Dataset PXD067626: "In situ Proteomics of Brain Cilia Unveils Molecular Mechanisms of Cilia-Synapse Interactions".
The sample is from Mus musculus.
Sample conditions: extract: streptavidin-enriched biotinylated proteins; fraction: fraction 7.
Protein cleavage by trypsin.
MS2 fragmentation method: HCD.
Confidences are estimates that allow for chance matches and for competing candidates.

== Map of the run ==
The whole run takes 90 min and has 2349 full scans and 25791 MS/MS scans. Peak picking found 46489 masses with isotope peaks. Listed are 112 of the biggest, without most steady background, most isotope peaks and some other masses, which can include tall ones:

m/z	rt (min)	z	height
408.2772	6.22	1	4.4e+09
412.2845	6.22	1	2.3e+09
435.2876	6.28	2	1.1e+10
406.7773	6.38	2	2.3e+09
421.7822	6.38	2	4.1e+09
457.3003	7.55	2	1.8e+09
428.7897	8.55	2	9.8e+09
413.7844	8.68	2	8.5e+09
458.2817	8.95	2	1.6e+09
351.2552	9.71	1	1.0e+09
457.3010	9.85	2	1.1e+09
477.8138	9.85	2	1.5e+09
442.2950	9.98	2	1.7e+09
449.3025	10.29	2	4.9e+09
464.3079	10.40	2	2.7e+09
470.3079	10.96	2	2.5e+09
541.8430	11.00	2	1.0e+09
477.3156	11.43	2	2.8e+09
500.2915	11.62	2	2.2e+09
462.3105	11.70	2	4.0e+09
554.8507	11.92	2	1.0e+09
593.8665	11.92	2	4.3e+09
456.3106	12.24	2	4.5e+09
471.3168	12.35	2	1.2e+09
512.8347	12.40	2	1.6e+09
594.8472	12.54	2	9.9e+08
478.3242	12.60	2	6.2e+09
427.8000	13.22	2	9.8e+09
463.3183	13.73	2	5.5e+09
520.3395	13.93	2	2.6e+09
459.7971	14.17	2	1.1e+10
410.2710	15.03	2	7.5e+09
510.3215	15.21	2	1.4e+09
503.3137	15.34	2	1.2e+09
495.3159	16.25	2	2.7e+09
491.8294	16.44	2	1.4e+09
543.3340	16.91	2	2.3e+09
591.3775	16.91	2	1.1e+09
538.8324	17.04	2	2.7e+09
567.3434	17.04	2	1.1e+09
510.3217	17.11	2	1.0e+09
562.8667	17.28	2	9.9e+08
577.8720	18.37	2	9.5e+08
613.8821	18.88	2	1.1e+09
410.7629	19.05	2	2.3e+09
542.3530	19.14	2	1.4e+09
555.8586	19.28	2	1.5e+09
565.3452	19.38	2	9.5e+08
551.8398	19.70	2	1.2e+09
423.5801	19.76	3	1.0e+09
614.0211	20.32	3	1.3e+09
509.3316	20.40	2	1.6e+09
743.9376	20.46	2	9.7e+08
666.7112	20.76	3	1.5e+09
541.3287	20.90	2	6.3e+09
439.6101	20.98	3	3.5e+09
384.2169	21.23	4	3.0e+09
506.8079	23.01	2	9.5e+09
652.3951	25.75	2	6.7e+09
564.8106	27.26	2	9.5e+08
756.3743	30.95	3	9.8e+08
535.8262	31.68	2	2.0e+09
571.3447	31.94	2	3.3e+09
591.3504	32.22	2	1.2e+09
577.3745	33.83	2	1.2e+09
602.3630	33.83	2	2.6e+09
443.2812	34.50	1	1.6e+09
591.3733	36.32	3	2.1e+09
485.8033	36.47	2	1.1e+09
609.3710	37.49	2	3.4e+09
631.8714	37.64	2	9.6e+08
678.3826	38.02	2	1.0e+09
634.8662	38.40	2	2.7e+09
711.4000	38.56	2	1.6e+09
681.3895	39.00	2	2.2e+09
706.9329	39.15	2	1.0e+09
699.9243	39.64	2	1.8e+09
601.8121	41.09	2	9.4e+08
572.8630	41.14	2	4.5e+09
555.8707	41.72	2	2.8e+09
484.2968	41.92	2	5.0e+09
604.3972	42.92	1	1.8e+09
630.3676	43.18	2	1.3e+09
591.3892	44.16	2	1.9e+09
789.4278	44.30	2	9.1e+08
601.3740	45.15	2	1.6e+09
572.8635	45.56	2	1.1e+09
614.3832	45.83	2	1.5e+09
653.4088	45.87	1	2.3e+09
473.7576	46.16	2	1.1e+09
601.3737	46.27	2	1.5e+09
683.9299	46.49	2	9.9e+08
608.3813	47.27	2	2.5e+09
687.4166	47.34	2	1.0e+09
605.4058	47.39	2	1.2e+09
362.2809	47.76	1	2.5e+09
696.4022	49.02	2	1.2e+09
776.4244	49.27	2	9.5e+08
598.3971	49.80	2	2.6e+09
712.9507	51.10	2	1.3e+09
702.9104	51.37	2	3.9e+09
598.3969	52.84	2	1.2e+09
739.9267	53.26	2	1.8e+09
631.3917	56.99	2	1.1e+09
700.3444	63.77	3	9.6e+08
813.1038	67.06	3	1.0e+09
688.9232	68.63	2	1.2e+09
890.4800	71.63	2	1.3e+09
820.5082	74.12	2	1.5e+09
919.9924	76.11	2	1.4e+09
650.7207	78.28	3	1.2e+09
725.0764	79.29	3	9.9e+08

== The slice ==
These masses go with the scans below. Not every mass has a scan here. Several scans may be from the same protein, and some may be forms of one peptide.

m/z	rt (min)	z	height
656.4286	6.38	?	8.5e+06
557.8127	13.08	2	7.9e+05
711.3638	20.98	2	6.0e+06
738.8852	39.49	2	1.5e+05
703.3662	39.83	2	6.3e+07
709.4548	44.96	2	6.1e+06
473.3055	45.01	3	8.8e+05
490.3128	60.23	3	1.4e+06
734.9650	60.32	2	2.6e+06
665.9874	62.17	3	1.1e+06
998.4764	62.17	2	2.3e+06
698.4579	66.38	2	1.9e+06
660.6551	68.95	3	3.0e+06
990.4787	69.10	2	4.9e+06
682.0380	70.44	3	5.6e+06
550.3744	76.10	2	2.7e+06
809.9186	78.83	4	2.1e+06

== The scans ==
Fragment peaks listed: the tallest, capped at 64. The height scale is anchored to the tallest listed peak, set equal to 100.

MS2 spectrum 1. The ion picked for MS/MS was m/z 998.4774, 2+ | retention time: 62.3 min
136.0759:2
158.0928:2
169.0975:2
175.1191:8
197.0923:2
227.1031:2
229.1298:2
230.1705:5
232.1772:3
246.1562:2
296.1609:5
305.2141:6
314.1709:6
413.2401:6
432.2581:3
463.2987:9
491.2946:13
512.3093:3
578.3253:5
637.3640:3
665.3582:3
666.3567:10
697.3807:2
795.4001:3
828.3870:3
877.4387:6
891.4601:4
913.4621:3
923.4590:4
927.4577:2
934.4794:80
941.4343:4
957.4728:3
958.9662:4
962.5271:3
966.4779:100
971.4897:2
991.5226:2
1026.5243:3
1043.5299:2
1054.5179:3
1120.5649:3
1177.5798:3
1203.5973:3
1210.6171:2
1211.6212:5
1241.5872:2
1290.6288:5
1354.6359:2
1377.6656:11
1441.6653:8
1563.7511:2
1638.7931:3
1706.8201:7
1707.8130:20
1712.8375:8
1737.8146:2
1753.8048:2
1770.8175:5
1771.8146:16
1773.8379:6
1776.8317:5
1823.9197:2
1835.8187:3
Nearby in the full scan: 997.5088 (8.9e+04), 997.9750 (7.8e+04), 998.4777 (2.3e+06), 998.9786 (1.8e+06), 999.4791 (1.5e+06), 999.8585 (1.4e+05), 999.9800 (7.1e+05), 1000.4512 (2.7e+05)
Putative peptide: [TMTpro]-WSSM[Oxidation]EIM[Oxidation]EAYSVAR [99%]
From: Voltage-gated potassium channel subunit beta-2 (Kcnab2, P62482)
Ions assigned:
136.0759:2 [imm. Y]
158.0928:2 [y1-NH3]
169.0975:2 [unassigned]
175.1191:8 [y1]
197.0923:2 [unassigned]
227.1031:2 [unassigned]
229.1298:2 [y2-NH3]
230.1705:5 [unassigned]
232.1772:3 [unassigned]
246.1562:2 [y2]
296.1609:5 [unassigned]
305.2141:6 [whole tag]
314.1709:6 [unassigned]
413.2401:6 [unassigned]
432.2581:3 [y4]
463.2987:9 [a1]
491.2946:13 [b1]
512.3093:3 [unassigned]
578.3253:5 [b2]
637.3640:3 [a3]
665.3582:3 [b3]
666.3567:10 [y6]
697.3807:2 [unassigned]
795.4001:3 [y7]
828.3870:3 [unassigned]
877.4387:6 [b5-CH4SO]
891.4601:4 [unassigned]
913.4621:3 [unassigned]
923.4590:4 [unassigned]
927.4577:2 [unassigned]
934.4794:80 [unassigned]
941.4343:4 [b5]
957.4728:3 [unassigned]
958.9662:4 [unassigned]
962.5271:3 [unassigned]
966.4779:100 [precursor-CH4SO 2+]
971.4897:2 [unassigned]
991.5226:2 [y9-CH4SO]
1026.5243:3 [a6]
1043.5299:2 [unassigned]
1054.5179:3 [b6]
1120.5649:3 [y10-CH4SO]
1177.5798:3 [unassigned]
1203.5973:3 [unassigned]
1210.6171:2 [unassigned]
1211.6212:5 [unassigned]
1241.5872:2 [unassigned]
1290.6288:5 [unassigned]
1354.6359:2 [y12-CH4SO]
1377.6656:11 [unassigned]
1441.6653:8 [y13-CH4SO]
1563.7511:2 [unassigned]
1638.7931:3 [unassigned]
1706.8201:7 [unassigned]
1707.8130:20 [unassigned]
1712.8375:8 [unassigned]
1737.8146:2 [unassigned]
1753.8048:2 [unassigned]
1770.8175:5 [unassigned]
1771.8146:16 [unassigned]
1773.8379:6 [unassigned]
1776.8317:5 [unassigned]
1823.9197:2 [unassigned]
1835.8187:3 [unassigned]

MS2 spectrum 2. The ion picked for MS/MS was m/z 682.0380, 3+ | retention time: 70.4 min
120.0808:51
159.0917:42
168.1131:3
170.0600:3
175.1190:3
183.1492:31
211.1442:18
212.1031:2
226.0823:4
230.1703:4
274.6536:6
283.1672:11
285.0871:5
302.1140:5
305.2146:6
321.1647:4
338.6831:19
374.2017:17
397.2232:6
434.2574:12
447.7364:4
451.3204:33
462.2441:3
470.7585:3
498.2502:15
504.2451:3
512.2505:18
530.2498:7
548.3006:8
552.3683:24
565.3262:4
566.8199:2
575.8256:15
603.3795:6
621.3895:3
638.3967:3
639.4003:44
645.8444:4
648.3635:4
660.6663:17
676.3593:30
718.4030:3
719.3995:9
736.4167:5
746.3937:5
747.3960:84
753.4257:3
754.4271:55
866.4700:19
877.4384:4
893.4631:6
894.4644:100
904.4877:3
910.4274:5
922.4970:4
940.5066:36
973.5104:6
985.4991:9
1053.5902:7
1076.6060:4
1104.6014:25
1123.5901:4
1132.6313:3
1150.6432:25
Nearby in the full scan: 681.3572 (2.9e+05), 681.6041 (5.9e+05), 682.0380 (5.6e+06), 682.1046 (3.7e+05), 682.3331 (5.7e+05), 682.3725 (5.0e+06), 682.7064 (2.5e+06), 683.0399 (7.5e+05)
Putative peptide: [TMTpro]-ENQAFPLWDSTK[TMTpro] [99%]
From: DmX-like protein 1 (Dmxl1, Q6PNC0)
Ions assigned:
120.0808:51 [imm. F]
159.0917:42 [imm. W]
168.1131:3 [unassigned]
170.0600:3 [unassigned]
175.1190:3 [unassigned]
183.1492:31 [int PL-CO]
211.1442:18 [int PL]
212.1031:2 [unassigned]
226.0823:4 [unassigned]
230.1703:4 [unassigned]
274.6536:6 [unassigned]
283.1672:11 [unassigned]
285.0871:5 [unassigned]
302.1140:5 [int WD]
305.2146:6 [whole tag]
321.1647:4 [unassigned]
338.6831:19 [unassigned]
374.2017:17 [unassigned]
397.2232:6 [int PLW]
434.2574:12 [b1]
447.7364:4 [unassigned]
451.3204:33 [y1]
462.2441:3 [y5-NH3 2+]
470.7585:3 [y5 2+]
498.2502:15 [unassigned]
504.2451:3 [unassigned]
512.2505:18 [int PLWD]
530.2498:7 [unassigned]
548.3006:8 [b2]
552.3683:24 [y2]
565.3262:4 [unassigned]
566.8199:2 [y7-H2O 2+]
575.8256:15 [y7 2+]
603.3795:6 [unassigned]
621.3895:3 [y3-H2O]
638.3967:3 [unassigned]
639.4003:44 [y3]
645.8444:4 [unassigned]
648.3635:4 [a3]
660.6663:17 [unassigned]
676.3593:30 [b3]
718.4030:3 [unassigned]
719.3995:9 [a4]
736.4167:5 [y4-H2O]
746.3937:5 [unassigned]
747.3960:84 [b4]
753.4257:3 [unassigned]
754.4271:55 [y4]
866.4700:19 [a5]
877.4384:4 [b5-NH3]
893.4631:6 [unassigned]
894.4644:100 [b5]
904.4877:3 [unassigned]
910.4274:5 [unassigned]
922.4970:4 [y5-H2O]
940.5066:36 [y5]
973.5104:6 [b6-H2O]
985.4991:9 [unassigned]
1053.5902:7 [y6]
1076.6060:4 [a7]
1104.6014:25 [b7]
1123.5901:4 [unassigned]
1132.6313:3 [y7-H2O]
1150.6432:25 [y7]

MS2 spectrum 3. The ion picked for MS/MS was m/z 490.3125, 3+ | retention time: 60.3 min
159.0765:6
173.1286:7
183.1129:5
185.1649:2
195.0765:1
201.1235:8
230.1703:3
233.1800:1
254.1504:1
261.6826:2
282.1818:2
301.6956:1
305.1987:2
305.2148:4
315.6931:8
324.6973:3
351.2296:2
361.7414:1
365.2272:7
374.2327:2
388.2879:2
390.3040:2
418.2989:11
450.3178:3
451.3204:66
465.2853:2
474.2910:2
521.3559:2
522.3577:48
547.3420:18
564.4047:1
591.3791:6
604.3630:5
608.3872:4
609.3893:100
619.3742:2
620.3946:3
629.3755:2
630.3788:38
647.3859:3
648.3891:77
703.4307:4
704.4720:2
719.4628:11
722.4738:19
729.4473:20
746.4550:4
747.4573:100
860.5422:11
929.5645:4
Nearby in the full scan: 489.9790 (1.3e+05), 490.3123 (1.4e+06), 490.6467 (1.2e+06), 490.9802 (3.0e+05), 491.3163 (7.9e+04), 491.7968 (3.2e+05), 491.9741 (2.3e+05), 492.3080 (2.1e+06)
Putative peptide: [TMTpro]-IETVISAK[TMTpro] [99%]
From: Tetraspanin-2 (Tspan2, Q922J6)
Ions assigned:
159.0765:6 [int SA]
173.1286:7 [int TV-CO]
183.1129:5 [int TV-H2O]
185.1649:2 [unassigned]
195.0765:1 [unassigned]
201.1235:8 [int TV]
230.1703:3 [unassigned]
233.1800:1 [unassigned]
254.1504:1 [unassigned]
261.6826:2 [y2 2+]
282.1818:2 [unassigned]
301.6956:1 [unassigned]
305.1987:2 [y3 2+]
305.2148:4 [whole tag]
315.6931:8 [unassigned]
324.6973:3 [unassigned]
351.2296:2 [unassigned]
361.7414:1 [y4 2+]
365.2272:7 [unassigned]
374.2327:2 [unassigned]
388.2879:2 [unassigned]
390.3040:2 [a1]
418.2989:11 [b1]
450.3178:3 [unassigned]
451.3204:66 [y1]
465.2853:2 [unassigned]
474.2910:2 [unassigned]
521.3559:2 [unassigned]
522.3577:48 [y2]
547.3420:18 [b2]
564.4047:1 [unassigned]
591.3791:6 [y3-H2O]
604.3630:5 [unassigned]
608.3872:4 [unassigned]
609.3893:100 [y3]
619.3742:2 [unassigned]
620.3946:3 [a3]
629.3755:2 [unassigned]
630.3788:38 [b3-H2O]
647.3859:3 [unassigned]
648.3891:77 [b3]
703.4307:4 [unassigned]
704.4720:2 [unassigned]
719.4628:11 [a4]
722.4738:19 [y4]
729.4473:20 [b4-H2O]
746.4550:4 [unassigned]
747.4573:100 [b4]
860.5422:11 [b5]
929.5645:4 [b6-H2O]

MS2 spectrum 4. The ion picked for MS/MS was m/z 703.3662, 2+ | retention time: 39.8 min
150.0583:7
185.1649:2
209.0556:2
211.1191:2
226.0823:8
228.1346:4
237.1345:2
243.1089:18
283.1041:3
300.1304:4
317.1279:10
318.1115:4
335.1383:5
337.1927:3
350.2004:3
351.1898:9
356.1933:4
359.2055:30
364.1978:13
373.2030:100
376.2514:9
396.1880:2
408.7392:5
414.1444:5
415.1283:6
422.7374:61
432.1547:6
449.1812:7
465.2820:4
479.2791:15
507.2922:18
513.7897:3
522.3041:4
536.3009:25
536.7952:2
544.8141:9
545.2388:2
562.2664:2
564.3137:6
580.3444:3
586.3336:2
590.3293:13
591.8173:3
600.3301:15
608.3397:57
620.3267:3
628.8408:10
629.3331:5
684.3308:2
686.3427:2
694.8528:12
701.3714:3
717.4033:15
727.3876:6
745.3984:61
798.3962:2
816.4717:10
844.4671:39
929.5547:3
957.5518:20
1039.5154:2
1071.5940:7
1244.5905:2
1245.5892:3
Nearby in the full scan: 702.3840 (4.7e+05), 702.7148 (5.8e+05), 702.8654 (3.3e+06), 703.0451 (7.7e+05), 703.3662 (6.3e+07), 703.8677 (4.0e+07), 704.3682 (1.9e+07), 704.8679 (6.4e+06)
Putative peptide: [TMTpro]-AMTHVINQGM [99%]
From: Voltage-gated potassium channel subunit beta-2 (Kcnab2, P62482) (or a close relative)
Ions assigned:
150.0583:7 [y1]
185.1649:2 [unassigned]
209.0556:2 [unassigned]
211.1191:2 [unassigned]
226.0823:8 [unassigned]
228.1346:4 [int IN]
237.1345:2 [int HV]
243.1089:18 [int NQ]
283.1041:3 [unassigned]
300.1304:4 [int NQG]
317.1279:10 [y3-H2O]
318.1115:4 [y3-NH3]
335.1383:5 [y3]
337.1927:3 [unassigned]
350.2004:3 [unassigned]
351.1898:9 [unassigned]
356.1933:4 [int INQ]
359.2055:30 [unassigned]
364.1978:13 [unassigned]
373.2030:100 [unassigned]
376.2514:9 [b1]
396.1880:2 [unassigned]
408.7392:5 [unassigned]
414.1444:5 [unassigned]
415.1283:6 [unassigned]
422.7374:61 [b5 2+]
432.1547:6 [y4-NH3]
449.1812:7 [y4]
465.2820:4 [unassigned]
479.2791:15 [b6 2+]
507.2922:18 [b2]
513.7897:3 [unassigned]
522.3041:4 [unassigned]
536.3009:25 [b7 2+]
536.7952:2 [unassigned]
544.8141:9 [unassigned]
545.2388:2 [y5-NH3]
562.2664:2 [y5]
564.3137:6 [unassigned]
580.3444:3 [a3]
586.3336:2 [unassigned]
590.3293:13 [b3-H2O]
591.8173:3 [b8-NH3 2+]
600.3301:15 [b8 2+]
608.3397:57 [b3]
620.3267:3 [b9-NH3 2+]
628.8408:10 [b9 2+]
629.3331:5 [unassigned]
684.3308:2 [unassigned]
686.3427:2 [unassigned]
694.8528:12 [precursor-NH3 2+]
701.3714:3 [unassigned]
717.4033:15 [a4]
727.3876:6 [b4-H2O]
745.3984:61 [b4]
798.3962:2 [y7]
816.4717:10 [a5]
844.4671:39 [b5]
929.5547:3 [a6]
957.5518:20 [b6]
1039.5154:2 [unassigned]
1071.5940:7 [b7]
1244.5905:2 [unassigned]
1245.5892:3 [unassigned]

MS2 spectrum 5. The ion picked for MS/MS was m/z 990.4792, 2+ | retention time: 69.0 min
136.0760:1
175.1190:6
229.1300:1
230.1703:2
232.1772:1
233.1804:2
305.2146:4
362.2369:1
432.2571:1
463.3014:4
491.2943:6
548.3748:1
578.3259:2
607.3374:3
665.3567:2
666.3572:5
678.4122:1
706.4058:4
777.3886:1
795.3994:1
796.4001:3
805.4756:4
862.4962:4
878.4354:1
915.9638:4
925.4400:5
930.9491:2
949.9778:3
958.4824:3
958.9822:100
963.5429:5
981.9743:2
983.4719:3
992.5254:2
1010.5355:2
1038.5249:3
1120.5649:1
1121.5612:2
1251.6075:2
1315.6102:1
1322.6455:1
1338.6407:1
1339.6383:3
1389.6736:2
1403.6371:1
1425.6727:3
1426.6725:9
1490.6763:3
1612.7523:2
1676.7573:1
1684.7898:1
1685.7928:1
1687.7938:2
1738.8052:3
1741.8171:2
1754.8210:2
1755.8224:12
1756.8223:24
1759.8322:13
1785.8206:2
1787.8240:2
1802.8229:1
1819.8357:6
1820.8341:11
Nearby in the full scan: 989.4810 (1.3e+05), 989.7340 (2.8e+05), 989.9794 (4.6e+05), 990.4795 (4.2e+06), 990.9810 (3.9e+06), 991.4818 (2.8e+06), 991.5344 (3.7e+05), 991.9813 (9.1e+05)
Relative to scan 1, this peptide measures about 16.00 Da lighter. Recurring here: scan 1's b1, b2, b3, y1, y4, y6 and y7. Moved by the same mass: that scan's b5 to 925.4400, b6 to 1038.5249.
Putative peptide: [TMTpro]-WSSMEIM[Oxidation]EAYSVAR [90%]
From: Voltage-gated potassium channel subunit beta-2 (Kcnab2, P62482)
Ions assigned:
136.0760:1 [imm. Y]
175.1190:6 [y1]
229.1300:1 [y2-NH3]
230.1703:2 [unassigned]
232.1772:1 [unassigned]
233.1804:2 [unassigned]
305.2146:4 [whole tag]
362.2369:1 [unassigned]
432.2571:1 [y4]
463.3014:4 [a1]
491.2943:6 [b1]
548.3748:1 [unassigned]
578.3259:2 [b2]
607.3374:3 [unassigned]
665.3567:2 [b3]
666.3572:5 [y6]
678.4122:1 [unassigned]
706.4058:4 [unassigned]
777.3886:1 [y7-H2O]
795.3994:1 [y7]
796.4001:3 [b4]
805.4756:4 [unassigned]
862.4962:4 [unassigned]
878.4354:1 [y8-CH4SO]
915.9638:4 [unassigned]
925.4400:5 [b5]
930.9491:2 [unassigned]
949.9778:3 [unassigned]
958.4824:3 [precursor-CH4SO 2+]
958.9822:100 [unassigned]
963.5429:5 [unassigned]
981.9743:2 [precursor-NH3 2+]
983.4719:3 [unassigned]
992.5254:2 [unassigned]
1010.5355:2 [a6]
1038.5249:3 [b6]
1120.5649:1 [y10-CH4SO]
1121.5612:2 [b7-CH4SO]
1251.6075:2 [y11-CH4SO]
1315.6102:1 [y11]
1322.6455:1 [unassigned]
1338.6407:1 [y12-CH4SO]
1339.6383:3 [unassigned]
1389.6736:2 [unassigned]
1403.6371:1 [unassigned]
1425.6727:3 [y13-CH4SO]
1426.6725:9 [unassigned]
1490.6763:3 [unassigned]
1612.7523:2 [unassigned]
1676.7573:1 [unassigned]
1684.7898:1 [unassigned]
1685.7928:1 [unassigned]
1687.7938:2 [unassigned]
1738.8052:3 [unassigned]
1741.8171:2 [unassigned]
1754.8210:2 [unassigned]
1755.8224:12 [unassigned]
1756.8223:24 [unassigned]
1759.8322:13 [unassigned]
1785.8206:2 [unassigned]
1787.8240:2 [b13-H2O]
1802.8229:1 [unassigned]
1819.8357:6 [unassigned]
1820.8341:11 [unassigned]

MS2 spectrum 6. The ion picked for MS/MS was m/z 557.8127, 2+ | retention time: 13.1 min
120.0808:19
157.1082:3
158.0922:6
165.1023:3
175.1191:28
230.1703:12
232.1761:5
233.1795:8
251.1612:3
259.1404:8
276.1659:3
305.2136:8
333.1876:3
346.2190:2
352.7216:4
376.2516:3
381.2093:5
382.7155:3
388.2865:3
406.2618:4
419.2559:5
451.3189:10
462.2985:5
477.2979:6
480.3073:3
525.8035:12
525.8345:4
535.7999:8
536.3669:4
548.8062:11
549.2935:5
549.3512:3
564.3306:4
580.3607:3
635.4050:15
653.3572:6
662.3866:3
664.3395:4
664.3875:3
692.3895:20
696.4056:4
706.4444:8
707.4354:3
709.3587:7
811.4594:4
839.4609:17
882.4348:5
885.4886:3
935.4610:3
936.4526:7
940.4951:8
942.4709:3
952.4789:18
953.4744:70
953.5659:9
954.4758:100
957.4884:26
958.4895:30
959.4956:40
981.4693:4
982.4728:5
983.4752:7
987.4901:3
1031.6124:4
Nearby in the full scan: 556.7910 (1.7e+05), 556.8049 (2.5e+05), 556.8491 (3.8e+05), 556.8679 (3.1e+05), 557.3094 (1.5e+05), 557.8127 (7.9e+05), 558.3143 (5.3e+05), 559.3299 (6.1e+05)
Putative peptide: [TMTpro]-TASQFTR [95%]
From: G-protein coupled receptor-associated sorting protein 2 (Gprasp2, Q8BUY8)
Ions assigned:
120.0808:19 [imm. F]
157.1082:3 [y1-H2O]
158.0922:6 [y1-NH3]
165.1023:3 [unassigned]
175.1191:28 [y1]
230.1703:12 [unassigned]
232.1761:5 [unassigned]
233.1795:8 [unassigned]
251.1612:3 [unassigned]
259.1404:8 [y2-NH3]
276.1659:3 [y2]
305.2136:8 [whole tag]
333.1876:3 [unassigned]
346.2190:2 [unassigned]
352.7216:4 [unassigned]
376.2516:3 [unassigned]
381.2093:5 [unassigned]
382.7155:3 [unassigned]
388.2865:3 [unassigned]
406.2618:4 [b1]
419.2559:5 [unassigned]
451.3189:10 [unassigned]
462.2985:5 [unassigned]
477.2979:6 [b2]
480.3073:3 [unassigned]
525.8035:12 [unassigned]
525.8345:4 [unassigned]
535.7999:8 [unassigned]
536.3669:4 [unassigned]
548.8062:11 [precursor-H2O 2+]
549.2935:5 [precursor-NH3 2+]
549.3512:3 [unassigned]
564.3306:4 [b3]
580.3607:3 [unassigned]
635.4050:15 [unassigned]
653.3572:6 [unassigned]
662.3866:3 [unassigned]
664.3395:4 [unassigned]
664.3875:3 [unassigned]
692.3895:20 [b4]
696.4056:4 [unassigned]
706.4444:8 [unassigned]
707.4354:3 [unassigned]
709.3587:7 [y6]
811.4594:4 [a5]
839.4609:17 [b5]
882.4348:5 [unassigned]
885.4886:3 [unassigned]
935.4610:3 [unassigned]
936.4526:7 [unassigned]
940.4951:8 [b6]
942.4709:3 [unassigned]
952.4789:18 [unassigned]
953.4744:70 [unassigned]
953.5659:9 [unassigned]
954.4758:100 [unassigned]
957.4884:26 [unassigned]
958.4895:30 [unassigned]
959.4956:40 [unassigned]
981.4693:4 [unassigned]
982.4728:5 [unassigned]
983.4752:7 [unassigned]
987.4901:3 [unassigned]
1031.6124:4 [unassigned]

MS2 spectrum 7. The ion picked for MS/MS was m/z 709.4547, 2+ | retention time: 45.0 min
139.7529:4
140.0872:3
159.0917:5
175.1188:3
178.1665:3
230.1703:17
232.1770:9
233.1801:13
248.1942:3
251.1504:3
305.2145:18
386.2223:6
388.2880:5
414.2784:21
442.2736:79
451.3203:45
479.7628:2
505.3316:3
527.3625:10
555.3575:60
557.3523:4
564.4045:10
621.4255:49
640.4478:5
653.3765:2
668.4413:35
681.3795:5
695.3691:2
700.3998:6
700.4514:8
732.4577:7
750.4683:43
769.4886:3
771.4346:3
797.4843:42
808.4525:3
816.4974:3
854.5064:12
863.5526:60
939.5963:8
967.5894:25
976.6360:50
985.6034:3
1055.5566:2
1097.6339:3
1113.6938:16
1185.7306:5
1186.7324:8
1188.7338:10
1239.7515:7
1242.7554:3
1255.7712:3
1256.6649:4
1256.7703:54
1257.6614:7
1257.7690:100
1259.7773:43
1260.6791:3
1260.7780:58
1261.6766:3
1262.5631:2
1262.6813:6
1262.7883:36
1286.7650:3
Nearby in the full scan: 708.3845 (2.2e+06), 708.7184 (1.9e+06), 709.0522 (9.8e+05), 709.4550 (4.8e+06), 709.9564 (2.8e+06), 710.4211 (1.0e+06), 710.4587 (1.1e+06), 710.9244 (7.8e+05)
Putative peptide: [TMTpro]-HIIEGLK[TMTpro] [99%]
From: Voltage-gated potassium channel subunit beta-2 (Kcnab2, P62482) (or a close relative)
Ions assigned:
139.7529:4 [unassigned]
140.0872:3 [unassigned]
159.0917:5 [unassigned]
175.1188:3 [unassigned]
178.1665:3 [unassigned]
230.1703:17 [unassigned]
232.1770:9 [unassigned]
233.1801:13 [unassigned]
248.1942:3 [unassigned]
251.1504:3 [unassigned]
305.2145:18 [whole tag]
386.2223:6 [unassigned]
388.2880:5 [unassigned]
414.2784:21 [a1]
442.2736:79 [b1]
451.3203:45 [y1]
479.7628:2 [unassigned]
505.3316:3 [unassigned]
527.3625:10 [a2]
555.3575:60 [b2]
557.3523:4 [unassigned]
564.4045:10 [y2]
621.4255:49 [y3]
640.4478:5 [a3]
653.3765:2 [unassigned]
668.4413:35 [b3]
681.3795:5 [unassigned]
695.3691:2 [unassigned]
700.3998:6 [unassigned]
700.4514:8 [precursor-H2O 2+]
732.4577:7 [y4-H2O]
750.4683:43 [y4]
769.4886:3 [a4]
771.4346:3 [unassigned]
797.4843:42 [b4]
808.4525:3 [unassigned]
816.4974:3 [unassigned]
854.5064:12 [b5]
863.5526:60 [y5]
939.5963:8 [a6]
967.5894:25 [b6]
976.6360:50 [y6]
985.6034:3 [unassigned]
1055.5566:2 [unassigned]
1097.6339:3 [unassigned]
1113.6938:16 [unassigned]
1185.7306:5 [unassigned]
1186.7324:8 [unassigned]
1188.7338:10 [unassigned]
1239.7515:7 [unassigned]
1242.7554:3 [unassigned]
1255.7712:3 [unassigned]
1256.6649:4 [unassigned]
1256.7703:54 [unassigned]
1257.6614:7 [unassigned]
1257.7690:100 [unassigned]
1259.7773:43 [unassigned]
1260.6791:3 [unassigned]
1260.7780:58 [unassigned]
1261.6766:3 [unassigned]
1262.5631:2 [unassigned]
1262.6813:6 [unassigned]
1262.7883:36 [unassigned]
1286.7650:3 [unassigned]

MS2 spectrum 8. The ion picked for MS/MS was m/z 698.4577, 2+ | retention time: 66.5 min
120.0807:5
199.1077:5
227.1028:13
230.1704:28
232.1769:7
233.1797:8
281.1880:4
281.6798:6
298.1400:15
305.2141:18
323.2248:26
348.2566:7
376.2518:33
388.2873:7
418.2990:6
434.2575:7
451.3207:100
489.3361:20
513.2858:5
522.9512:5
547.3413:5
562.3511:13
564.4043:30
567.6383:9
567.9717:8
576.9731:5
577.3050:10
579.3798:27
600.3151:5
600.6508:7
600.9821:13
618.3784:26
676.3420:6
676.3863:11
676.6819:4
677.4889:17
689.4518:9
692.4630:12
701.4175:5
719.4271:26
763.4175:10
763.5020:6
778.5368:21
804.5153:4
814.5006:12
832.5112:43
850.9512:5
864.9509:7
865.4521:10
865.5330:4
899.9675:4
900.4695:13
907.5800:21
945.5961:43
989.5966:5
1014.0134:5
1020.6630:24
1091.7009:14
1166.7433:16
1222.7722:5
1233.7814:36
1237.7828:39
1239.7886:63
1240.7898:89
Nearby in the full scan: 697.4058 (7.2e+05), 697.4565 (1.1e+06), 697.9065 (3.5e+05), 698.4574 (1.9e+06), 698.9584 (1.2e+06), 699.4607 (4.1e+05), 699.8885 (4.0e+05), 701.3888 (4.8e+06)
Putative peptide: [TMTpro]-ALETLIK[TMTpro] [95%]
From: DmX-like protein 1 (Dmxl1, Q6PNC0) (or a close relative)
Ions assigned:
120.0807:5 [unassigned]
199.1077:5 [unassigned]
227.1028:13 [unassigned]
230.1704:28 [unassigned]
232.1769:7 [unassigned]
233.1797:8 [unassigned]
281.1880:4 [unassigned]
281.6798:6 [unassigned]
298.1400:15 [unassigned]
305.2141:18 [whole tag]
323.2248:26 [unassigned]
348.2566:7 [a1]
376.2518:33 [b1]
388.2873:7 [unassigned]
418.2990:6 [unassigned]
434.2575:7 [unassigned]
451.3207:100 [y1]
489.3361:20 [b2]
513.2858:5 [unassigned]
522.9512:5 [unassigned]
547.3413:5 [unassigned]
562.3511:13 [unassigned]
564.4043:30 [y2]
567.6383:9 [unassigned]
567.9717:8 [unassigned]
576.9731:5 [unassigned]
577.3050:10 [unassigned]
579.3798:27 [unassigned]
600.3151:5 [unassigned]
600.6508:7 [unassigned]
600.9821:13 [unassigned]
618.3784:26 [b3]
676.3420:6 [unassigned]
676.3863:11 [unassigned]
676.6819:4 [unassigned]
677.4889:17 [y3]
689.4518:9 [precursor-H2O 2+]
692.4630:12 [unassigned]
701.4175:5 [b4-H2O]
719.4271:26 [b4]
763.4175:10 [unassigned]
763.5020:6 [unassigned]
778.5368:21 [y4]
804.5153:4 [a5]
814.5006:12 [b5-H2O]
832.5112:43 [b5]
850.9512:5 [unassigned]
864.9509:7 [unassigned]
865.4521:10 [unassigned]
865.5330:4 [unassigned]
899.9675:4 [unassigned]
900.4695:13 [unassigned]
907.5800:21 [y5]
945.5961:43 [b6]
989.5966:5 [unassigned]
1014.0134:5 [unassigned]
1020.6630:24 [y6]
1091.7009:14 [unassigned]
1166.7433:16 [unassigned]
1222.7722:5 [unassigned]
1233.7814:36 [unassigned]
1237.7828:39 [unassigned]
1239.7886:63 [unassigned]
1240.7898:89 [unassigned]

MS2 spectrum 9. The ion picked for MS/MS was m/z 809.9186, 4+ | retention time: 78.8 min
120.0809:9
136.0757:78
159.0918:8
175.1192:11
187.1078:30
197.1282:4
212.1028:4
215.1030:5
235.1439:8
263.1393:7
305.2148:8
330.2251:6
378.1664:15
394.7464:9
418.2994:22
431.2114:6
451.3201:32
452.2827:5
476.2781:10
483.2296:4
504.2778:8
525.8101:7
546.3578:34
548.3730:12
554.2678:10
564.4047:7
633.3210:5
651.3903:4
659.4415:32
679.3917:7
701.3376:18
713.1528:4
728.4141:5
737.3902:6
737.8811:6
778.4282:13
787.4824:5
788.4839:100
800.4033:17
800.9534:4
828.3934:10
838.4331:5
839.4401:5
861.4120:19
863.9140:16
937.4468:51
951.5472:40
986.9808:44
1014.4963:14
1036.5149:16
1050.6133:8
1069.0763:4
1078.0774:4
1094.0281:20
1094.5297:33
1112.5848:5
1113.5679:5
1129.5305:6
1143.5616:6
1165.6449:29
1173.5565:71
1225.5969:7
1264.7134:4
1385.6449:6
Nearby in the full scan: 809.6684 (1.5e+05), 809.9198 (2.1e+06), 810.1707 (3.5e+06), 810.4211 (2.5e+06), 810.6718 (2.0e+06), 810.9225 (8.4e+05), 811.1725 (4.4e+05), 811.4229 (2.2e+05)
Putative peptide: [TMTpro]-LQLEYVDVVFANRPDPNTPMEETVR [99%]
From: Voltage-gated potassium channel subunit beta-2 (Kcnab2, P62482)
Ions assigned:
120.0809:9 [imm. F]
136.0757:78 [imm. Y]
159.0918:8 [unassigned]
175.1192:11 [y1]
187.1078:30 [int VD-CO]
197.1282:4 [unassigned]
212.1028:4 [int PN]
215.1030:5 [int VD]
235.1439:8 [int YV-CO]
263.1393:7 [int YV]
305.2148:8 [whole tag]
330.2251:6 [unassigned]
378.1664:15 [int YVD]
394.7464:9 [unassigned]
418.2994:22 [b1]
431.2114:6 [y7 2+]
451.3201:32 [unassigned]
452.2827:5 [unassigned]
476.2781:10 [unassigned]
483.2296:4 [int NRPD]
504.2778:8 [y4]
525.8101:7 [unassigned]
546.3578:34 [b2]
548.3730:12 [unassigned]
554.2678:10 [unassigned]
564.4047:7 [unassigned]
633.3210:5 [y5]
651.3903:4 [unassigned]
659.4415:32 [b3]
679.3917:7 [unassigned]
701.3376:18 [unassigned]
713.1528:4 [unassigned]
728.4141:5 [unassigned]
737.3902:6 [unassigned]
737.8811:6 [unassigned]
778.4282:13 [unassigned]
787.4824:5 [unassigned]
788.4839:100 [b4]
800.4033:17 [unassigned]
800.9534:4 [unassigned]
828.3934:10 [y14 2+]
838.4331:5 [unassigned]
839.4401:5 [unassigned]
861.4120:19 [y7]
863.9140:16 [y15 2+]
937.4468:51 [y16 2+]
951.5472:40 [b5]
986.9808:44 [y17 2+]
1014.4963:14 [unassigned]
1036.5149:16 [y18 2+]
1050.6133:8 [b6]
1069.0763:4 [unassigned]
1078.0774:4 [unassigned]
1094.0281:20 [y19 2+]
1094.5297:33 [y19 2+ 13C]
1112.5848:5 [unassigned]
1113.5679:5 [unassigned]
1129.5305:6 [unassigned]
1143.5616:6 [y20 2+]
1165.6449:29 [b7]
1173.5565:71 [y10]
1225.5969:7 [unassigned]
1264.7134:4 [b8]
1385.6449:6 [y12]

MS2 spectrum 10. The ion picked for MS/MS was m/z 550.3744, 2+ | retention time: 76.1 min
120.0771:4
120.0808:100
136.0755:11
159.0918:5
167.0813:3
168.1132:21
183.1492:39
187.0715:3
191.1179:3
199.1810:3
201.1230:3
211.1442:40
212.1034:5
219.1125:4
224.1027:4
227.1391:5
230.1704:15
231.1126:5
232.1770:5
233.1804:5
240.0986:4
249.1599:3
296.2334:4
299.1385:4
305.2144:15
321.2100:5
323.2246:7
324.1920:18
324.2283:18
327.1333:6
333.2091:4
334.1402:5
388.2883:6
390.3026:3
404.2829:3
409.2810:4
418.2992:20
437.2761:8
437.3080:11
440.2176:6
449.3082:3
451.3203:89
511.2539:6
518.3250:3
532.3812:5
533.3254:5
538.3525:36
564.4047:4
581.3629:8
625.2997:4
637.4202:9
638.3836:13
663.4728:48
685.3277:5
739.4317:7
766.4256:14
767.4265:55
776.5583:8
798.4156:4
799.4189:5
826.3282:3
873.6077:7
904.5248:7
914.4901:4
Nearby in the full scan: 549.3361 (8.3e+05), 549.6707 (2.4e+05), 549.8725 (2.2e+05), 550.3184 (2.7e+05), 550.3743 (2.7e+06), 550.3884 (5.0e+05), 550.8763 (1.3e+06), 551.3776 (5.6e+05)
Putative peptide: [Acetyl]-ALPIIVK[TMTpro] [35%]
From: Ubiquitin-like domain-containing CTD phosphatase 1 (Ublcp1, Q8BGR9), if the peptide is right
Ions assigned:
120.0771:4 [unassigned]
120.0808:100 [unassigned]
136.0755:11 [unassigned]
159.0918:5 [unassigned]
167.0813:3 [unassigned]
168.1132:21 [unassigned]
183.1492:39 [unassigned]
187.0715:3 [unassigned]
191.1179:3 [unassigned]
199.1810:3 [unassigned]
201.1230:3 [unassigned]
211.1442:40 [unassigned]
212.1034:5 [unassigned]
219.1125:4 [unassigned]
224.1027:4 [unassigned]
227.1391:5 [b2]
230.1704:15 [unassigned]
231.1126:5 [unassigned]
232.1770:5 [unassigned]
233.1804:5 [unassigned]
240.0986:4 [unassigned]
249.1599:3 [unassigned]
296.2334:4 [unassigned]
299.1385:4 [unassigned]
305.2144:15 [whole tag]
321.2100:5 [unassigned]
323.2246:7 [unassigned]
324.1920:18 [b3]
324.2283:18 [int LPI]
327.1333:6 [unassigned]
333.2091:4 [unassigned]
334.1402:5 [unassigned]
388.2883:6 [unassigned]
390.3026:3 [unassigned]
404.2829:3 [unassigned]
409.2810:4 [a4]
418.2992:20 [unassigned]
437.2761:8 [b4]
437.3080:11 [y5 2+]
440.2176:6 [unassigned]
449.3082:3 [unassigned]
451.3203:89 [y1]
511.2539:6 [unassigned]
518.3250:3 [unassigned]
532.3812:5 [y2-H2O]
533.3254:5 [unassigned]
538.3525:36 [unassigned]
564.4047:4 [unassigned]
581.3629:8 [unassigned]
625.2997:4 [unassigned]
637.4202:9 [unassigned]
638.3836:13 [unassigned]
663.4728:48 [y3]
685.3277:5 [unassigned]
739.4317:7 [unassigned]
766.4256:14 [unassigned]
767.4265:55 [unassigned]
776.5583:8 [y4]
798.4156:4 [unassigned]
799.4189:5 [unassigned]
826.3282:3 [unassigned]
873.6077:7 [y5]
904.5248:7 [unassigned]
914.4901:4 [unassigned]

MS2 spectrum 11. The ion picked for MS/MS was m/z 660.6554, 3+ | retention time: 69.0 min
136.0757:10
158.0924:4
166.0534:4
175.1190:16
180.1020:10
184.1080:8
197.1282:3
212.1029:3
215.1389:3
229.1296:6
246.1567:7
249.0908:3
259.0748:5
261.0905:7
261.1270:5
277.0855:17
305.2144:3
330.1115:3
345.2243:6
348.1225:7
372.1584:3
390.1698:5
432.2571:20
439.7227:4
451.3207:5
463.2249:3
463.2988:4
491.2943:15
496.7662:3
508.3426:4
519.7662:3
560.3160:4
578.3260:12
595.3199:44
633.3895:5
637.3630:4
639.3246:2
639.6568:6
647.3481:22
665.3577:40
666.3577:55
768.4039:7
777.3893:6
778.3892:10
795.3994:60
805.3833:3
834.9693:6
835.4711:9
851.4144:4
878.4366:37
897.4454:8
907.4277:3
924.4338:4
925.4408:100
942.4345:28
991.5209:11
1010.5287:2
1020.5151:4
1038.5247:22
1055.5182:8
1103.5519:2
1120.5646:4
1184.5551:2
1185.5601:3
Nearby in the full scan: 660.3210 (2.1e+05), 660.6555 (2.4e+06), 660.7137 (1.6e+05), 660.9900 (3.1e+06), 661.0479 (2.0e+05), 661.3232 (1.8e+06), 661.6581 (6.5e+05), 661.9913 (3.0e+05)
The same neutral mass as scan 5, at another charge and at about the same time. Shared peaks include scan 5's b2, b3, b5, b6, y1, y4, y6 and y7.
Putative peptide: [TMTpro]-WSSMEIM[Oxidation]EAYSVAR [99%]
From: Voltage-gated potassium channel subunit beta-2 (Kcnab2, P62482)
Ions assigned:
136.0757:10 [imm. Y]
158.0924:4 [y1-NH3]
166.0534:4 [unassigned]
175.1190:16 [y1]
180.1020:10 [unassigned]
184.1080:8 [unassigned]
197.1282:3 [unassigned]
212.1029:3 [unassigned]
215.1389:3 [unassigned]
229.1296:6 [y2-NH3]
246.1567:7 [y2]
249.0908:3 [int M[Oxidation]E-CO]
259.0748:5 [int M[Oxidation]E-H2O]
261.0905:7 [int ME]
261.1270:5 [int IM[Oxidation]]
277.0855:17 [int M[Oxidation]E]
305.2144:3 [whole tag]
330.1115:3 [int SME-H2O]
345.2243:6 [y3]
348.1225:7 [int SME]
372.1584:3 [int EIM[Oxidation]-H2O]
390.1698:5 [int EIM[Oxidation]]
432.2571:20 [y4]
439.7227:4 [unassigned]
451.3207:5 [unassigned]
463.2249:3 [unassigned]
463.2988:4 [a1]
491.2943:15 [b1]
496.7662:3 [unassigned]
508.3426:4 [unassigned]
519.7662:3 [unassigned]
560.3160:4 [b2-H2O]
578.3260:12 [b2]
595.3199:44 [y5]
633.3895:5 [unassigned]
637.3630:4 [a3]
639.3246:2 [precursor-CH4SO 3+]
639.6568:6 [unassigned]
647.3481:22 [b3-H2O]
665.3577:40 [b3]
666.3577:55 [y6]
768.4039:7 [unassigned]
777.3893:6 [y7-H2O]
778.3892:10 [b4-H2O]
795.3994:60 [y7]
805.3833:3 [unassigned]
834.9693:6 [unassigned]
835.4711:9 [unassigned]
851.4144:4 [unassigned]
878.4366:37 [y8-CH4SO]
897.4454:8 [a5]
907.4277:3 [b5-H2O]
924.4338:4 [unassigned]
925.4408:100 [b5]
942.4345:28 [y8]
991.5209:11 [y9-CH4SO]
1010.5287:2 [a6]
1020.5151:4 [b6-H2O]
1038.5247:22 [b6]
1055.5182:8 [y9]
1103.5519:2 [unassigned]
1120.5646:4 [y10-CH4SO]
1184.5551:2 [y10]
1185.5601:3 [b7]

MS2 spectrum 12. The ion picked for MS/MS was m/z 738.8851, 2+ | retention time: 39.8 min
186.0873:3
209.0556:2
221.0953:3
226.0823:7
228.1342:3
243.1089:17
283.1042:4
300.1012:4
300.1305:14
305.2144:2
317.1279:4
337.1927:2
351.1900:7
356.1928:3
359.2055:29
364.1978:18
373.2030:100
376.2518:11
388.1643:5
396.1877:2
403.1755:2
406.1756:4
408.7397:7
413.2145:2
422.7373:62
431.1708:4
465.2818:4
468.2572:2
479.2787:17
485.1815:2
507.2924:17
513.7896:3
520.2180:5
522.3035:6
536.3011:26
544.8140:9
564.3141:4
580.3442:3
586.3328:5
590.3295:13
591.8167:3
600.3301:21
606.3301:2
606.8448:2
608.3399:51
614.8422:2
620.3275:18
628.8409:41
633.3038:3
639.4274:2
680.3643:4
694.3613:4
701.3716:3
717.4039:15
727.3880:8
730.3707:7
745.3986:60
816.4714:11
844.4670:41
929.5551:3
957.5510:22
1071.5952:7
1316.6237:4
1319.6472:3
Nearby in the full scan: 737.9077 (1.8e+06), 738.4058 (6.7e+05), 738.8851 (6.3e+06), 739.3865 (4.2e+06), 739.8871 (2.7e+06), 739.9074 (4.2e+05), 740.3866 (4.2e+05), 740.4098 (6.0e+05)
Relative to scan 4, the neutral mass is about 71.04 Da heavier. Shared peaks include scan 4's b5, b5 2+, b6, b6 2+, b7, b7 2+, b8 2+ and b9 2+. Moved by the same mass: scan 4's y1 to 221.0953 (y2 here), y3 to 406.1756 (y4 here), y4 to 520.2180 (y5 here), y5 to 633.3038 (y6 here).
Putative peptide: [TMTpro]-AMTHVINQGMA [99%]
From: Voltage-gated potassium channel subunit beta-2 (Kcnab2, P62482) (or a close relative)
Ions assigned:
186.0873:3 [int QG]
209.0556:2 [unassigned]
221.0953:3 [y2]
226.0823:7 [unassigned]
228.1342:3 [int IN]
243.1089:17 [int NQ]
283.1042:4 [unassigned]
300.1012:4 [unassigned]
300.1305:14 [int NQG]
305.2144:2 [whole tag]
317.1279:4 [int QGM]
337.1927:2 [unassigned]
351.1900:7 [unassigned]
356.1928:3 [int INQ]
359.2055:29 [unassigned]
364.1978:18 [unassigned]
373.2030:100 [unassigned]
376.2518:11 [b1]
388.1643:5 [y4-H2O]
396.1877:2 [unassigned]
403.1755:2 [unassigned]
406.1756:4 [y4]
408.7397:7 [unassigned]
413.2145:2 [int INQG]
422.7373:62 [b5 2+]
431.1708:4 [int NQGM]
465.2818:4 [unassigned]
468.2572:2 [unassigned]
479.2787:17 [b6 2+]
485.1815:2 [unassigned]
507.2924:17 [b2]
513.7896:3 [unassigned]
520.2180:5 [y5]
522.3035:6 [unassigned]
536.3011:26 [b7 2+]
544.8140:9 [unassigned]
564.3141:4 [unassigned]
580.3442:3 [a3]
586.3328:5 [unassigned]
590.3295:13 [b3-H2O]
591.8167:3 [b8-NH3 2+]
600.3301:21 [b8 2+]
606.3301:2 [unassigned]
606.8448:2 [unassigned]
608.3399:51 [b3]
614.8422:2 [unassigned]
620.3275:18 [b9-NH3 2+]
628.8409:41 [b9 2+]
633.3038:3 [y6]
639.4274:2 [unassigned]
680.3643:4 [unassigned]
694.3613:4 [b10 2+]
701.3716:3 [unassigned]
717.4039:15 [a4]
727.3880:8 [b4-H2O]
730.3707:7 [precursor-NH3 2+]
745.3986:60 [b4]
816.4714:11 [a5]
844.4670:41 [b5]
929.5551:3 [a6]
957.5510:22 [b6]
1071.5952:7 [b7]
1316.6237:4 [unassigned]
1319.6472:3 [unassigned]

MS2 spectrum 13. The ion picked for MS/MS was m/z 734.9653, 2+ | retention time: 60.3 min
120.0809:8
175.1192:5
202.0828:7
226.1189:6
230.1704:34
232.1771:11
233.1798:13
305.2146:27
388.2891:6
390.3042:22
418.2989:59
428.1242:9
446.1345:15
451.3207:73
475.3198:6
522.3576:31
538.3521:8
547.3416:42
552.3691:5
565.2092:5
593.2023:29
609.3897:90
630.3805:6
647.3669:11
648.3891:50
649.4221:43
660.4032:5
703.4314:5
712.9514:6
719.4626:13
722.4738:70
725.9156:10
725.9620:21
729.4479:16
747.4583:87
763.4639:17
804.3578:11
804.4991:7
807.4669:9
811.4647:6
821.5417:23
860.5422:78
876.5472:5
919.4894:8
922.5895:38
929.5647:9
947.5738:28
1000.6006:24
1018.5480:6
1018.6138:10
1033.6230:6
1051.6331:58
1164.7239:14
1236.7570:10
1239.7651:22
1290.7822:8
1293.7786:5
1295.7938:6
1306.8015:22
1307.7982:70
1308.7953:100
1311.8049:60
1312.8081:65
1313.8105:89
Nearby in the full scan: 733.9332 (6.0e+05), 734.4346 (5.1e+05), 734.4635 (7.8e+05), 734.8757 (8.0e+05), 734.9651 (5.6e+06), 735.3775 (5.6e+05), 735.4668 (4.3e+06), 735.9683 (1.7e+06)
The same neutral mass as scan 3, at another charge and at about the same time. Recurring here: scan 3's b2, b3, b4, b5, y1, y2, y3 and y4.
Putative peptide: [TMTpro]-IETVISAK[TMTpro] [99%]
From: Tetraspanin-2 (Tspan2, Q922J6)
Ions assigned:
120.0809:8 [unassigned]
175.1192:5 [unassigned]
202.0828:7 [unassigned]
226.1189:6 [unassigned]
230.1704:34 [unassigned]
232.1771:11 [unassigned]
233.1798:13 [unassigned]
305.2146:27 [whole tag]
388.2891:6 [unassigned]
390.3042:22 [a1]
418.2989:59 [b1]
428.1242:9 [unassigned]
446.1345:15 [unassigned]
451.3207:73 [y1]
475.3198:6 [unassigned]
522.3576:31 [y2]
538.3521:8 [unassigned]
547.3416:42 [b2]
552.3691:5 [unassigned]
565.2092:5 [unassigned]
593.2023:29 [unassigned]
609.3897:90 [y3]
630.3805:6 [b3-H2O]
647.3669:11 [unassigned]
648.3891:50 [b3]
649.4221:43 [unassigned]
660.4032:5 [unassigned]
703.4314:5 [unassigned]
712.9514:6 [unassigned]
719.4626:13 [a4]
722.4738:70 [y4]
725.9156:10 [unassigned]
725.9620:21 [precursor-H2O 2+]
729.4479:16 [b4-H2O]
747.4583:87 [b4]
763.4639:17 [unassigned]
804.3578:11 [unassigned]
804.4991:7 [unassigned]
807.4669:9 [unassigned]
811.4647:6 [unassigned]
821.5417:23 [y5]
860.5422:78 [b5]
876.5472:5 [unassigned]
919.4894:8 [unassigned]
922.5895:38 [y6]
929.5647:9 [b6-H2O]
947.5738:28 [b6]
1000.6006:24 [b7-H2O]
1018.5480:6 [unassigned]
1018.6138:10 [b7]
1033.6230:6 [y7-H2O]
1051.6331:58 [y7]
1164.7239:14 [unassigned]
1236.7570:10 [unassigned]
1239.7651:22 [unassigned]
1290.7822:8 [unassigned]
1293.7786:5 [unassigned]
1295.7938:6 [unassigned]
1306.8015:22 [unassigned]
1307.7982:70 [unassigned]
1308.7953:100 [unassigned]
1311.8049:60 [unassigned]
1312.8081:65 [unassigned]
1313.8105:89 [unassigned]

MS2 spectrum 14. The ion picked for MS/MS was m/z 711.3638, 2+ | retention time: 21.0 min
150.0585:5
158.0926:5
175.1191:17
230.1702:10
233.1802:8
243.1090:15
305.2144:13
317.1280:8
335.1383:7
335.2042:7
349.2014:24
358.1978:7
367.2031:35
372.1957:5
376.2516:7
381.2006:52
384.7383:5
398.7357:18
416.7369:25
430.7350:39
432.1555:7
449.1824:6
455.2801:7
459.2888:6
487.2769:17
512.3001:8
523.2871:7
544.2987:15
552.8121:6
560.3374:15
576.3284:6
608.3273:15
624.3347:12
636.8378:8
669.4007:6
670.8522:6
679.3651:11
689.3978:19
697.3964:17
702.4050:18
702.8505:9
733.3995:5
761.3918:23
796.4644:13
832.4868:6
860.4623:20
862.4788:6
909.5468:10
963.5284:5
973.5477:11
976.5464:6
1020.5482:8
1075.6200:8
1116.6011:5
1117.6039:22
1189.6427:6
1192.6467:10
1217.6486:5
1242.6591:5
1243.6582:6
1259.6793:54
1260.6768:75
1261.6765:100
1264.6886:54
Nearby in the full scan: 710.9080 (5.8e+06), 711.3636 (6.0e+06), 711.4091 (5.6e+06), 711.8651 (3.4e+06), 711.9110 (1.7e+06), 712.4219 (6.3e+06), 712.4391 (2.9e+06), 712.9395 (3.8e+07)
Compared with scan 4, the neutral mass is about 16.00 Da heavier. Shared peaks include that scan's b1, y1, y3 and y4. Moved by the same mass, divided by the ion's charge: scan 4's b2 to 523.2871, b3 to 624.3347, b4 to 761.3918, b5 to 860.4623, b5 2+ to 430.7350.
Putative peptide: [TMTpro]-AM[Oxidation]THVINQGM [99%]
From: Voltage-gated potassium channel subunit beta-2 (Kcnab2, P62482) (or a close relative)
Ions assigned:
150.0585:5 [y1]
158.0926:5 [unassigned]
175.1191:17 [unassigned]
230.1702:10 [unassigned]
233.1802:8 [unassigned]
243.1090:15 [unassigned]
305.2144:13 [whole tag]
317.1280:8 [y3-H2O]
335.1383:7 [y3]
335.2042:7 [unassigned]
349.2014:24 [unassigned]
358.1978:7 [unassigned]
367.2031:35 [unassigned]
372.1957:5 [unassigned]
376.2516:7 [b1]
381.2006:52 [unassigned]
384.7383:5 [unassigned]
398.7357:18 [unassigned]
416.7369:25 [unassigned]
430.7350:39 [b5 2+]
432.1555:7 [y4-NH3]
449.1824:6 [y4]
455.2801:7 [unassigned]
459.2888:6 [b2-CH4SO]
487.2769:17 [b6 2+]
512.3001:8 [unassigned]
523.2871:7 [b2]
544.2987:15 [b7 2+]
552.8121:6 [unassigned]
560.3374:15 [b3-CH4SO]
576.3284:6 [unassigned]
608.3273:15 [b8 2+]
624.3347:12 [b3]
636.8378:8 [b9 2+]
669.4007:6 [unassigned]
670.8522:6 [unassigned]
679.3651:11 [precursor-CH4SO 2+]
689.3978:19 [unassigned]
697.3964:17 [b4-CH4SO]
702.4050:18 [unassigned]
702.8505:9 [precursor-NH3 2+]
733.3995:5 [a4]
761.3918:23 [b4]
796.4644:13 [b5-CH4SO]
832.4868:6 [unassigned]
860.4623:20 [b5]
862.4788:6 [unassigned]
909.5468:10 [b6-CH4SO]
963.5284:5 [unassigned]
973.5477:11 [b6]
976.5464:6 [unassigned]
1020.5482:8 [unassigned]
1075.6200:8 [unassigned]
1116.6011:5 [unassigned]
1117.6039:22 [unassigned]
1189.6427:6 [unassigned]
1192.6467:10 [unassigned]
1217.6486:5 [unassigned]
1242.6591:5 [unassigned]
1243.6582:6 [unassigned]
1259.6793:54 [unassigned]
1260.6768:75 [unassigned]
1261.6765:100 [unassigned]
1264.6886:54 [unassigned]

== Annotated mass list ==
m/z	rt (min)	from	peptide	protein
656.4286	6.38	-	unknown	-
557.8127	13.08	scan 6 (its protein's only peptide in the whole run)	[TMTpro]-TASQFTR	Gprasp2 (rests on one peptide)
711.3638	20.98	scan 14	[TMTpro]-AM[Oxidation]THVINQGM	Kcnab2 (or a close relative)
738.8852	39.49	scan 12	[TMTpro]-AMTHVINQGMA	Kcnab2 (or a close relative)
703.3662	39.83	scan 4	[TMTpro]-AMTHVINQGM	Kcnab2 (or a close relative)
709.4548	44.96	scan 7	[TMTpro]-HIIEGLK[TMTpro]	Kcnab2 (or a close relative)
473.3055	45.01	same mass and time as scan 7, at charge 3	[TMTpro]-HIIEGLK[TMTpro]	Kcnab2 (or a close relative)
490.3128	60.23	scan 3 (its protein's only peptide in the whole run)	[TMTpro]-IETVISAK[TMTpro]	Tspan2 (rests on one peptide)
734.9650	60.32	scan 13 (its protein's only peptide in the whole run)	[TMTpro]-IETVISAK[TMTpro]	Tspan2 (rests on one peptide)
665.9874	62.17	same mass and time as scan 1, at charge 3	[TMTpro]-WSSM[Oxidation]EIM[Oxidation]EAYSVAR	Kcnab2
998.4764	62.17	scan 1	[TMTpro]-WSSM[Oxidation]EIM[Oxidation]EAYSVAR	Kcnab2
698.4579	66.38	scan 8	[TMTpro]-ALETLIK[TMTpro]	Dmxl1 (or a close relative)
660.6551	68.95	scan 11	[TMTpro]-WSSMEIM[Oxidation]EAYSVAR	Kcnab2
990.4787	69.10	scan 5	[TMTpro]-WSSMEIM[Oxidation]EAYSVAR	Kcnab2
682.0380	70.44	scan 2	[TMTpro]-ENQAFPLWDSTK[TMTpro]	Dmxl1
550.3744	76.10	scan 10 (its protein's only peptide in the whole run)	[Acetyl]-ALPIIVK[TMTpro] (only a guess)	Ublcp1, if the peptide is right (rests on one peptide)
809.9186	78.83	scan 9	[TMTpro]-LQLEYVDVVFANRPDPNTPMEETVR	Kcnab2

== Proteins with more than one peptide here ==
- Scans 1, 4, 5, 7, 9, 11, 12 and 14: 5 peptides of Voltage-gated potassium channel subunit beta-2 (Kcnab2, P62482). These scans cover residues 135-141, 147-182 and 190-203 of its 367 residues. 3 of the peptides could also come from a close relative.
- Scans 2 and 8: 2 peptides of DmX-like protein 1 (Dmxl1, Q6PNC0). These scans cover residues 1176-1187 and 1784-1790 of its 3013 residues. 1 of the peptides could also come from a close relative.